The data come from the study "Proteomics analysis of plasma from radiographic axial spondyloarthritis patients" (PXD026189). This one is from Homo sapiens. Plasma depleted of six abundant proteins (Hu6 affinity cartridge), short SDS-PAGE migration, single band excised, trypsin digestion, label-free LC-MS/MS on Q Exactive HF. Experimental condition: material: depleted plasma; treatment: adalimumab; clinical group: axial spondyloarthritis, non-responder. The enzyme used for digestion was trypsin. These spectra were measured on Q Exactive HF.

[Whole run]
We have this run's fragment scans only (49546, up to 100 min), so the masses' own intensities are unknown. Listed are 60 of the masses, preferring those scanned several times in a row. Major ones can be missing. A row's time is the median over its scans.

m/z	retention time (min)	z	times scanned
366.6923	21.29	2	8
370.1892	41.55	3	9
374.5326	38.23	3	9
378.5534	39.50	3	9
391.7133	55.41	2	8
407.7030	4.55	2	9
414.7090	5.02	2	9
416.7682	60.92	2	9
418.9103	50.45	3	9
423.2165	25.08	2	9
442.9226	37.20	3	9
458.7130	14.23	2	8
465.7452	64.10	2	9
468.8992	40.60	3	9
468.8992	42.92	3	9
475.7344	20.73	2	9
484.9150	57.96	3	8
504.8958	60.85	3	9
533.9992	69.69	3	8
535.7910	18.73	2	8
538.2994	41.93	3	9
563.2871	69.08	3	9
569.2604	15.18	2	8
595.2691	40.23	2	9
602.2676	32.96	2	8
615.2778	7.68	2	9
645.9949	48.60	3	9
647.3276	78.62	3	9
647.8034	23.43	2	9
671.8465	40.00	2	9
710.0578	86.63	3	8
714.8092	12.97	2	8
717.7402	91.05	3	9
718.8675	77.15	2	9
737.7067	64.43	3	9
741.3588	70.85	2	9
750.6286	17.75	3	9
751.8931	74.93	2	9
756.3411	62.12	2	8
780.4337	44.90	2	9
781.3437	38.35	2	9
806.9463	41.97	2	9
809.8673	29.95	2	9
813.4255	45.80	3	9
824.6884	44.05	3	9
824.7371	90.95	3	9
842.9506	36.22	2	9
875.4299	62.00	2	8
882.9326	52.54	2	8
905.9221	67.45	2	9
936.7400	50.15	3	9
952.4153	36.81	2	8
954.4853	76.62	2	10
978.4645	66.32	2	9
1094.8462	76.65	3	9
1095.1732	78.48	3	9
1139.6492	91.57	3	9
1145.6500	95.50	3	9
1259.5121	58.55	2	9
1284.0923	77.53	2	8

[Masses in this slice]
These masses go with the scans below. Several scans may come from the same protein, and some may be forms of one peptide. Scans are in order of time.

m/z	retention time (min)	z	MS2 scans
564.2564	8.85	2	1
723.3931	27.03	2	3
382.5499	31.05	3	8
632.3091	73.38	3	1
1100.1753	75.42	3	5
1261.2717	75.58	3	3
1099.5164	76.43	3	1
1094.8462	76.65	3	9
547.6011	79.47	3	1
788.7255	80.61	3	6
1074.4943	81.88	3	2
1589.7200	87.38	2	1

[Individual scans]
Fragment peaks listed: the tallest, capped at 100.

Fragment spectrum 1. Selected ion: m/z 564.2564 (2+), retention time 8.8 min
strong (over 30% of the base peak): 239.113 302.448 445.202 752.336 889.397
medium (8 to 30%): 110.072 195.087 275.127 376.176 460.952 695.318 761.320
Likeliest peptide: THHGPEYMR, probability 0.80; or anything else, probability 0.20
From: Hemopexin (HPX, P02790), if the peptide is right
Interpreted peaks:
imm. H	110.072
int HG	195.087
b2	239.113
int HH	275.127
b3	376.176
y7(2+)	445.202
y5	695.318
y6	752.336
y7	889.397

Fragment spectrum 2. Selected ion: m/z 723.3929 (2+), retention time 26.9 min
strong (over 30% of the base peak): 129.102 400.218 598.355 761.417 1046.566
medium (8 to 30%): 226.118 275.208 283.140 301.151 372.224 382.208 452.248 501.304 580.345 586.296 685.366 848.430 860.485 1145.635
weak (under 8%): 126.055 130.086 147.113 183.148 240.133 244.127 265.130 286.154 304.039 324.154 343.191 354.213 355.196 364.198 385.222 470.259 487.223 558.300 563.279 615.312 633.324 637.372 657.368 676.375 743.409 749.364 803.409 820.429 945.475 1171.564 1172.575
Likeliest peptide: GDKVWVYPPEKK, probability 0.99
From: Hemopexin (HPX, P02790)
Interpreted peaks:
y1-H2O	129.102
y1-NH3	130.086
y1	147.113
int DK	244.127
y2	275.208
b3-H2O	283.140
int VW	286.154
b3	301.151
int PPE	324.154
b6(2+)	343.191
int PEK	355.196
a4	372.224
b4-H2O	382.208
int VWV	385.222
b4	400.218
int PPEK	452.248
y4	501.304
a5	558.300
y5-H2O	580.345
b5	586.296
y5	598.355
y10(2+)	637.372
a6	657.368
b6	685.366
y6-H2O	743.409
y6	761.417
a7	820.429
b7	848.430
y7	860.485
b8	945.475
y8	1046.566
y9	1145.635
b10	1171.564

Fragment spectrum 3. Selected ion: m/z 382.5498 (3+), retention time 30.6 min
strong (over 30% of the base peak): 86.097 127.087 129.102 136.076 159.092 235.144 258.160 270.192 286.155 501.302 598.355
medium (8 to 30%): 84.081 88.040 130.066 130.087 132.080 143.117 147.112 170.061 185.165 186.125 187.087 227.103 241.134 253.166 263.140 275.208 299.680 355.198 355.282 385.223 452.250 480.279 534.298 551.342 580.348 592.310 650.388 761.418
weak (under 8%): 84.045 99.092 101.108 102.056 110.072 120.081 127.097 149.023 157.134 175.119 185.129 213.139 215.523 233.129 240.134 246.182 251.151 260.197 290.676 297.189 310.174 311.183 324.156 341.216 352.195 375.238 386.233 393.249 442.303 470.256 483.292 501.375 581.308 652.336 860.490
Compared with scan 2, the neutral mass is about 300.14 Da lighter. Shared peaks include that scan's y1, y2, y4, y5, y6 and y7. Moved by the same mass: that scan's b5 to 286.155 (b2 here), b6 to 385.223 (b3 here).
Likeliest peptide: VWVYPPEKK, probability 0.95
From: Hemopexin (HPX, P02790)
Interpreted peaks:
imm. E-H2O	84.045
imm. K-NH3	84.081
imm. K	101.108
imm. E	102.056
y1-H2O	129.102
y1-NH3	130.087
imm. Y	136.076
y1	147.112
imm. W	159.092
int PE	227.103
int VY-CO	235.144
y4(2+)	251.151
a2	258.160
int VY	263.140
y2	275.208
b2	286.155
y5-H2O(2+)	290.676
y5(2+)	299.680
int PPE	324.156
int PEK	355.198
b3	385.223
int PPEK	452.250
y4-H2O	483.292
y4	501.302
y5-H2O	580.348
y5	598.355
y6	761.418
y7	860.490

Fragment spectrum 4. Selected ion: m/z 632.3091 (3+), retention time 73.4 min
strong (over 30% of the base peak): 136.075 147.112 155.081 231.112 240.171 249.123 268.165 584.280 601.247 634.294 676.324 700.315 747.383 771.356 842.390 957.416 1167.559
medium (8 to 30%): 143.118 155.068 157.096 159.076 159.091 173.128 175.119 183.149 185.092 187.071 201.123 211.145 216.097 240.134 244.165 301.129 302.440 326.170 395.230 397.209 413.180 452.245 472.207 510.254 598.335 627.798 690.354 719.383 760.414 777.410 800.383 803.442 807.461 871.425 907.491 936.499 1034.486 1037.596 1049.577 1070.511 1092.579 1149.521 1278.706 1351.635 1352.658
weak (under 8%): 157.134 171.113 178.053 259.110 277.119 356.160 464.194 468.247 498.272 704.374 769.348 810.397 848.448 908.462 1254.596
Likeliest peptide: EFPGIPSPLDAAVEC(cam)HR, probability 0.99
From: Hemopexin (HPX, P02790)
Interpreted peaks:
int GI-CO	143.118
int PG	155.081
int PS-CO	157.096
int DA-CO	159.076
int GI	171.113
y1	175.119
int IP-CO	183.149
int PS	185.092
int DA	187.071
int IP	211.145
a2	249.123
b2-H2O	259.110
int PGI	268.165
b2	277.119
y4(2+)	301.129
int PLD	326.170
b3-H2O	356.160
int IPSP	395.230
int PLDA	397.209
b4-H2O	413.180
int PLDAA	468.247
y3	472.207
int PSPLD	510.254
y10(2+)	584.280
y4	601.247
y11(2+)	627.798
y12(2+)	676.324
y5	700.315
y6	771.356
y7	842.390
y8	957.416
y9	1070.511
y10	1167.559
y11	1254.596
y12	1351.635

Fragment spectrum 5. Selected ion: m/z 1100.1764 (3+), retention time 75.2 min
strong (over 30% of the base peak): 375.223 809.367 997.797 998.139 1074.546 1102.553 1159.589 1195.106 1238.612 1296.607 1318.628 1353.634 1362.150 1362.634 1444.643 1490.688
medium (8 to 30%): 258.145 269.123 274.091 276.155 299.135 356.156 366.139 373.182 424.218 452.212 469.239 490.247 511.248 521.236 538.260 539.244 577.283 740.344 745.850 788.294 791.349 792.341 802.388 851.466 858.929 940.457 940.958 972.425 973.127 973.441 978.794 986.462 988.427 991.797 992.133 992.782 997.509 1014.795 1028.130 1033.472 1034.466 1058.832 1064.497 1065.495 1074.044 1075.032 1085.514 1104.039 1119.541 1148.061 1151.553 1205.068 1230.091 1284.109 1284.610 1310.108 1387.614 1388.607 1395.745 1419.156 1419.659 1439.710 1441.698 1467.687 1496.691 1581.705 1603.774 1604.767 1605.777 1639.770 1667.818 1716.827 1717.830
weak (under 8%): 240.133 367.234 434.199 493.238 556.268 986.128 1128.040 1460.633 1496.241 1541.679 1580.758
Likeliest peptide: no reliable match

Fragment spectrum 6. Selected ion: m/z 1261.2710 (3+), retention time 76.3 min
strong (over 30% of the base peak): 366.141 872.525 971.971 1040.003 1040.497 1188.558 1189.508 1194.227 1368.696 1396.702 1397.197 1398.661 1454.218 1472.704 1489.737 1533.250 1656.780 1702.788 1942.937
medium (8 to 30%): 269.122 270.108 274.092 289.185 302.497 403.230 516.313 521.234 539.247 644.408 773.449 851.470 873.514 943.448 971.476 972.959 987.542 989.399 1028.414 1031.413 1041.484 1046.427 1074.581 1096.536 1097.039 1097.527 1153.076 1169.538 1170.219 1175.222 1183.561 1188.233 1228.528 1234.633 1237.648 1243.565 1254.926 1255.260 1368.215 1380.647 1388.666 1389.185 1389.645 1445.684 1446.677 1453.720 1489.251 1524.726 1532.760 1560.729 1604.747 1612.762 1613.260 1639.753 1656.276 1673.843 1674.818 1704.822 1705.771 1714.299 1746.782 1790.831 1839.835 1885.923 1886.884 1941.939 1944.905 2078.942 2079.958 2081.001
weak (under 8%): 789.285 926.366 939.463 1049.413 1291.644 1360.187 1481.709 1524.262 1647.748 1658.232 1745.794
Likeliest peptide: SLGPN(deam)SC(cam)SANGPGLYLIHGPN(deam)LYC(cam)YSDVEKLNAAK, probability 0.95
From: Hemopexin (HPX, P02790)
Interpreted peaks:
int NGP	269.122
int GPN(deam)	270.108
y3	289.185
y4	403.230
y5	516.313
b6-H2O	539.247
y6	644.408
y7	773.449
y8	872.525
y16(2+)	943.448
y17(2+)	971.971
y9	987.542
b10	989.399
b11-H2O	1028.414
y18(2+)	1040.497
b11	1046.427
y10	1074.581
y19(2+)	1097.039
y11	1237.648
precursor-H2O(3+)	1255.260
y22(2+)	1291.644
y24-NH3(2+)	1360.187
y24(2+)	1368.696
y12-NH3	1380.647
y25-NH3(2+)	1388.666
y25(2+)	1397.197
y26-NH3(2+)	1445.684
y26(2+)	1454.218
y27(2+)	1489.737
y28-H2O(2+)	1524.262
y28-NH3(2+)	1524.726
y28(2+)	1533.250
y13	1560.729
y29-NH3(2+)	1604.747
y29(2+)	1613.260
y30(2+)	1656.780
y14	1673.843
a17	1674.818
b17	1702.788
y31-NH3(2+)	1705.771
y31(2+)	1714.299
b18	1839.835
y16	1885.923
y17	1942.937
y18	2079.958

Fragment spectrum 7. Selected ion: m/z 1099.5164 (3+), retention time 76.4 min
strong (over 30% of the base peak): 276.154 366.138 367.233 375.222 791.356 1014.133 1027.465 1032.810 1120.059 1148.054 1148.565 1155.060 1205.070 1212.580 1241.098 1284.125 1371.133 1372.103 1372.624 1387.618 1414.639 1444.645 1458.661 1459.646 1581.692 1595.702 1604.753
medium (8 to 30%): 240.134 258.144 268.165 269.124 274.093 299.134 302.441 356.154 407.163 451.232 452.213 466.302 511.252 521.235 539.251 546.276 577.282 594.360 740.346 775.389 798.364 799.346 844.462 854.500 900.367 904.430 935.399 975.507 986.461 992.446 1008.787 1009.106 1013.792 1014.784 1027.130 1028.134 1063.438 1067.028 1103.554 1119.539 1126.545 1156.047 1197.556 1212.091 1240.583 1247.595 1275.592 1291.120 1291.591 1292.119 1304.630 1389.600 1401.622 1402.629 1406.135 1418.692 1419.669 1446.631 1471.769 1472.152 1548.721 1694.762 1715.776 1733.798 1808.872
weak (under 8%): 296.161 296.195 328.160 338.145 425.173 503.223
Likeliest peptide: SLGPNSC(pam)SANGPGLYLIHGPNLYC(cam)YSDVEK, probability 0.90
From: Hemopexin (HPX, P02790)
Interpreted peaks:
b3-H2O	240.134
b3	258.144
int LGP	268.165
int GPN	269.124
y2	276.154
int PNS	299.134
int GPNS	356.154
y3	375.222
b5-H2O	451.232
b5-NH3	452.213
b6-NH3	539.251
y5	577.282
y6	740.346
y13(2+)	791.356
b8-H2O	799.346
y7	900.367
y15(2+)	904.430
y28(3+)	1032.810
y8	1063.438
y19(2+)	1119.539
y20(2+)	1148.054
y20(2+) M+1	1148.565
y21(2+)	1205.070
y22(2+)	1240.583
y23-NH3(2+)	1275.592
y23(2+)	1284.125
y24(2+)	1371.133
y11	1387.618
y25-NH3(2+)	1406.135
y25(2+)	1414.639
y12	1444.645
y28(2+)	1548.721
y13	1581.692
y14	1694.762

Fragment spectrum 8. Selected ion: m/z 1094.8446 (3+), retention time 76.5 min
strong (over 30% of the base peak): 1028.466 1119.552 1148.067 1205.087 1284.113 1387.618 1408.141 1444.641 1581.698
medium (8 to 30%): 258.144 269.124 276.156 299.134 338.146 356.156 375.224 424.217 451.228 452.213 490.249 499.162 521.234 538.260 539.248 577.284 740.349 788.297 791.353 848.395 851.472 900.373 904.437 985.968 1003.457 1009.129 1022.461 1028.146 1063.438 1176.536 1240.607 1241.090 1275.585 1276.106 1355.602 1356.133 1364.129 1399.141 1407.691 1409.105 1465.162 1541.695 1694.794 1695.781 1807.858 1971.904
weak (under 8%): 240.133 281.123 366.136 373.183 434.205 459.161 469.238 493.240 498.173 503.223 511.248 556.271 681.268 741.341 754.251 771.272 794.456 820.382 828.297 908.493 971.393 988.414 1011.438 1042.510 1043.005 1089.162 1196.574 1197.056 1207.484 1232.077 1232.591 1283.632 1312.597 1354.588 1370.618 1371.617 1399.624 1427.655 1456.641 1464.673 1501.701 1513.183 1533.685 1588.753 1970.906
Against scan 7, the neutral mass is about 14.02 Da lighter. Shared peaks include scan 7's y13(2+), y14, y15(2+), y19(2+), y20(2+), y21(2+), y22(2+) and y23(2+). Moved by the same mass, divided by the ion's charge: that scan's y24(2+) to 1364.129, y28(2+) to 1541.695.
Likeliest peptide: SLGPNSC(cam)SANGPGLYLIHGPNLYC(cam)YSDVEK, probability 0.99
From: Hemopexin (HPX, P02790)
Interpreted peaks:
b3-H2O	240.133
b3	258.144
int GPN	269.124
y2	276.156
int PNS-H2O	281.123
int PNS	299.134
int GPNS	356.156
y3	375.224
b5-H2O	451.228
b5-NH3	452.213
int PNSC(cam)	459.161
b5	469.238
y4	490.249
b6-H2O	538.260
b6-NH3	539.248
b6	556.271
y5	577.284
y6	740.349
y13(2+)	791.353
y7	900.373
y15(2+)	904.437
b10-NH3	971.393
y16(2+)	985.968
b10	988.414
y27(3+)	1009.129
y17(2+)	1042.510
y17(2+) M+1	1043.005
y8	1063.438
precursor-NH3(3+)	1089.162
y19(2+)	1119.552
y20(2+)	1148.067
y9	1176.536
y21-NH3(2+)	1196.574
y21(2+)	1205.087
y22-NH3(2+)	1232.077
y22(2+)	1240.607
y23-NH3(2+)	1275.585
y23(2+)	1284.113
b14	1312.597
y24-NH3(2+)	1355.602
y24(2+)	1364.129
y11	1387.618
y25-NH3(2+)	1399.141
y12	1444.641
y26(2+)	1464.673
y27(2+)	1513.183
y28(2+)	1541.695
y13	1581.698
b16	1588.753
y14	1694.794
y15	1807.858
y16	1970.906

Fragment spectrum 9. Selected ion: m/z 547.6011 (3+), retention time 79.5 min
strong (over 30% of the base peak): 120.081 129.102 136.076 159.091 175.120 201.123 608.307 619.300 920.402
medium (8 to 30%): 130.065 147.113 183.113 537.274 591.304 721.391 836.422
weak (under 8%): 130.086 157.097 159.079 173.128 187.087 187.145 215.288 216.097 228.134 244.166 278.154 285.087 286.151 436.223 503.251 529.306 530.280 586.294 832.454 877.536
Likeliest peptide: REWFWDLATGTMK, probability 0.99
From: Hemopexin (HPX, P02790)
Interpreted peaks:
imm. F	120.081
y1-H2O	129.102
y1-NH3	130.086
y1	147.113
imm. W	159.091
y2	278.154
b2	286.151
y4	436.223
y5	537.274
a4	591.304
y6	608.307
b4	619.300
y7	721.391
y8	836.422
b6	920.402

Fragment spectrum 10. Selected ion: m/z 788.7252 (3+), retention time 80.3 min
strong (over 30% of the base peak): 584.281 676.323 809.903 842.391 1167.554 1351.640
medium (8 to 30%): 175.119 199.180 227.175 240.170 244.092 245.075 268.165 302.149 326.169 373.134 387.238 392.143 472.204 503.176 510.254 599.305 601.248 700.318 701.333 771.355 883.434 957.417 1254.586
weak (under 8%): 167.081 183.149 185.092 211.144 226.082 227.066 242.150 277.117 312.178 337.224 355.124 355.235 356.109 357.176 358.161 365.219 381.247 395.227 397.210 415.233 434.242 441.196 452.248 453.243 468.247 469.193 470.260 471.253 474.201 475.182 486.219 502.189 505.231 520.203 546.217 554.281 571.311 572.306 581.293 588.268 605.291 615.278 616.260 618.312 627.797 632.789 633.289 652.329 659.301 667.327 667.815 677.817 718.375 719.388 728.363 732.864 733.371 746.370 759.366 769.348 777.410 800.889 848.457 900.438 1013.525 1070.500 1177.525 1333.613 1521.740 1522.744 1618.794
Compared with scan 4, the neutral mass is about 469.25 Da heavier. Shared peaks include scan 4's y8, y9, y10, y10(2+), y11, y11(2+), y12 and y12(2+). Shifted by that mass: scan 4's b2 to 746.370 (b6 here).
Likeliest peptide: LLQDEFPGIPSPLDAAVEC(cam)HR, probability 0.99
From: Hemopexin (HPX, P02790)
Interpreted peaks:
int PS-H2O	167.081
y1	175.119
int IP-CO	183.149
int PS	185.092
a2	199.180
int IP	211.144
int DE-H2O	227.066
b2	227.175
int LQ	242.150
int QD	244.092
int DE	245.075
int PGI	268.165
int EF	277.117
int FPG	302.149
y2	312.178
int PLD	326.169
b3-H2O	337.224
int QDE-H2O	355.124
b3	355.235
int LQD	357.176
int PGIP	365.219
int QDE	373.134
int DEF	392.143
int IPSP	395.227
int PLDA	397.210
int FPGI	415.233
b4-H2O	452.248
int PLDAA	468.247
b4	470.260
y3	472.204
int LQDE	486.219
int PSPLD	510.254
int QDEF	520.203
b5-H2O	581.293
y10(2+)	584.281
b5	599.305
y4	601.248
y11(2+)	627.797
y12-NH3(2+)	667.815
y12(2+)	676.323
y5	700.318
a6	718.375
b6-H2O	728.363
y13(2+)	732.864
y13(2+) M+1	733.371
b6	746.370
y6	771.355
y15-H2O(2+)	800.889
y15(2+)	809.903
y7	842.391
y16(2+)	883.434
b8	900.438
y8	957.417
b9	1013.525
y9	1070.500
y10	1167.554
y11	1254.586
y12	1351.640
y14	1521.740
y14 M+1	1522.744
y15	1618.794

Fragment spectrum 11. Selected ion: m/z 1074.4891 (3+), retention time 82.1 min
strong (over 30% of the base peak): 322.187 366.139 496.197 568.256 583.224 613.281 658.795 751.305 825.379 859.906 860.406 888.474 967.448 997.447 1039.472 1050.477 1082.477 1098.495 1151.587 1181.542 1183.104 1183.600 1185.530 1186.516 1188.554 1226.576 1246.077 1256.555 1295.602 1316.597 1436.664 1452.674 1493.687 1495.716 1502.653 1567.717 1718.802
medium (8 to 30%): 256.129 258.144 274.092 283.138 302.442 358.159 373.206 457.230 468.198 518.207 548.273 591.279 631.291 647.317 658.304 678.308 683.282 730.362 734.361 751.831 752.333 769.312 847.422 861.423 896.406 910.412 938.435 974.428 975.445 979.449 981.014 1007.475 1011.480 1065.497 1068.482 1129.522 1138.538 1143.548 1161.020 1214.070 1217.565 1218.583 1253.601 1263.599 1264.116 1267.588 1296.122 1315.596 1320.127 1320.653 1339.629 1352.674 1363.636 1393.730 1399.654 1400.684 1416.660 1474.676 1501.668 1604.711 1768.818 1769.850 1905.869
Likeliest peptide: DGWHSWPIAHQ(deam)WPQGPSAVDAAFSWEEK via the M+1 peak, probability 0.90
From: Hemopexin (HPX, P02790)
Interpreted peaks:
int PSA	256.129
y2-H2O	258.144
int PQG	283.138
int IAH	322.187
a4	468.198
b4	496.197
b5	583.224
y4	591.279
b11(2+)	658.795
y5	678.308
int PIAHQ(deam)W	734.361
b6-H2O	751.305
b12(2+)	751.831
b12(2+) M+1	752.333
b6	769.312
y6	825.379
y16(2+)	859.906
y16(2+) M+1	860.406
y7	896.406
y8	967.448
b8	979.449
b9	1050.477
precursor-NH3(3+)	1068.482
y9	1082.477
y10	1181.542
y22-H2O(2+)	1217.565
y22(2+)	1226.576
b24(2+)	1315.596
b11	1316.597
y12	1339.629
y13	1436.664
y14	1493.687
b12	1502.653
y15-NH3	1604.711
y16	1718.802

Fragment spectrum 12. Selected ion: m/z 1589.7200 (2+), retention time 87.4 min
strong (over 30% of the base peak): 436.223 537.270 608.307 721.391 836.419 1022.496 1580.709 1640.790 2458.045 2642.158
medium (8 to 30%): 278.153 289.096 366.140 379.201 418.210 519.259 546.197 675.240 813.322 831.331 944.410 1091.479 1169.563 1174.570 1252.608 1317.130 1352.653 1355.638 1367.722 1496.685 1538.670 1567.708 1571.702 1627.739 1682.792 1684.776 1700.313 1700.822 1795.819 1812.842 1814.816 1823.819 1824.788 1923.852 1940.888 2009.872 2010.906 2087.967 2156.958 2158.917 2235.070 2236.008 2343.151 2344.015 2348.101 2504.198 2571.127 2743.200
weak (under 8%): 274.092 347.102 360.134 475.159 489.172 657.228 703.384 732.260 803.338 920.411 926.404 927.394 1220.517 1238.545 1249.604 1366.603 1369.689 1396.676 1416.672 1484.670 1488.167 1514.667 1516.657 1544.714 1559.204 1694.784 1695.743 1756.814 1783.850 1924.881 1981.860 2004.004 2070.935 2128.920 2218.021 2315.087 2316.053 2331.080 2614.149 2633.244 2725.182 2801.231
Against scan 9, this peptide measures about 1537.64 Da heavier. Shared peaks include that scan's y2, y4, y5, y6, y7 and y8. Shifted by that mass: scan 9's b2 to 1823.819 (b16 here), b4 to 2156.958 (b18 here), b6 to 2458.045 (b20 here).
Likeliest peptide: GEC(cam)QAEGVLFFQGDREWFWDLATGTMK, probability 0.99
From: Hemopexin (HPX, P02790)
Interpreted peaks:
y2	278.153
int C(cam)Q	289.096
b3	347.102
int C(cam)QA	360.134
y3	379.201
y4-H2O	418.210
y4	436.223
b4	475.159
int EC(cam)QA	489.172
y5-H2O	519.259
y5	537.270
b5	546.197
y6	608.307
b6-H2O	657.228
b6	675.240
y7-H2O	703.384
y7	721.391
b7	732.260
a8	803.338
b8-H2O	813.322
b8	831.331
y8	836.419
b9-H2O	926.404
b9-NH3	927.394
b9	944.410
y9	1022.496
b10	1091.479
y10	1169.563
y19(2+)	1174.570
b11-H2O	1220.517
b11	1238.545
y21(2+)	1252.608
y22(2+)	1317.130
y23(2+)	1352.653
y11	1355.638
b12	1366.603
y24(2+)	1416.672
y12	1484.670
y25-NH3(2+)	1488.167
y25(2+)	1496.685
b26(2+)	1516.657
b14	1538.670
precursor-H2O(2+)	1580.709
y13	1640.790
b15	1694.784
y15-NH3	1795.819
y15	1812.842
b16	1823.819
y16-NH3	1923.852
y16	1940.888
b17	2009.872
y17-NH3	2070.935
y17	2087.967
b18	2156.958
y18-NH3	2218.021
y19-NH3	2331.080
y19	2348.101
b20	2458.045
y21	2504.198
b21	2571.127
y22	2633.244
b22	2642.158
b23-H2O	2725.182
b23	2743.200

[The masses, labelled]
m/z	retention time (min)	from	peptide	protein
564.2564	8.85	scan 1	THHGPEYMR (uncertain)	HPX, if the peptide is right
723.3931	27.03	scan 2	GDKVWVYPPEKK	HPX
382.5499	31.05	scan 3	VWVYPPEKK	HPX
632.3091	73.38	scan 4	EFPGIPSPLDAAVEC(cam)HR	HPX
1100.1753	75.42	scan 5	unlabelled	-
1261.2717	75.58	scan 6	SLGPN(deam)SC(cam)SANGPGLYLIHGPN(deam)LYC(cam)YSDVEKLNAAK	HPX
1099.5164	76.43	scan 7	SLGPNSC(pam)SANGPGLYLIHGPNLYC(cam)YSDVEK	HPX
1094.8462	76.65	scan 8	SLGPNSC(cam)SANGPGLYLIHGPNLYC(cam)YSDVEK	HPX
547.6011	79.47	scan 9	REWFWDLATGTMK	HPX
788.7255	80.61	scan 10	LLQDEFPGIPSPLDAAVEC(cam)HR	HPX
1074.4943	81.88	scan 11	DGWHSWPIAHQ(deam)WPQGPSAVDAAFSWEEK via the M+1 peak	HPX
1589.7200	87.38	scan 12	GEC(cam)QAEGVLFFQGDREWFWDLATGTMK	HPX

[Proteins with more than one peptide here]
- Scans 2, 3, 4, 6, 7, 8, 9, 10, 11 and 12: 9 peptides of Hemopexin (HPX, P02790). These scans cover residues 113-124, 131-178, 290-317 and 412-446 of its 462 residues. Scan 1 may belong here too.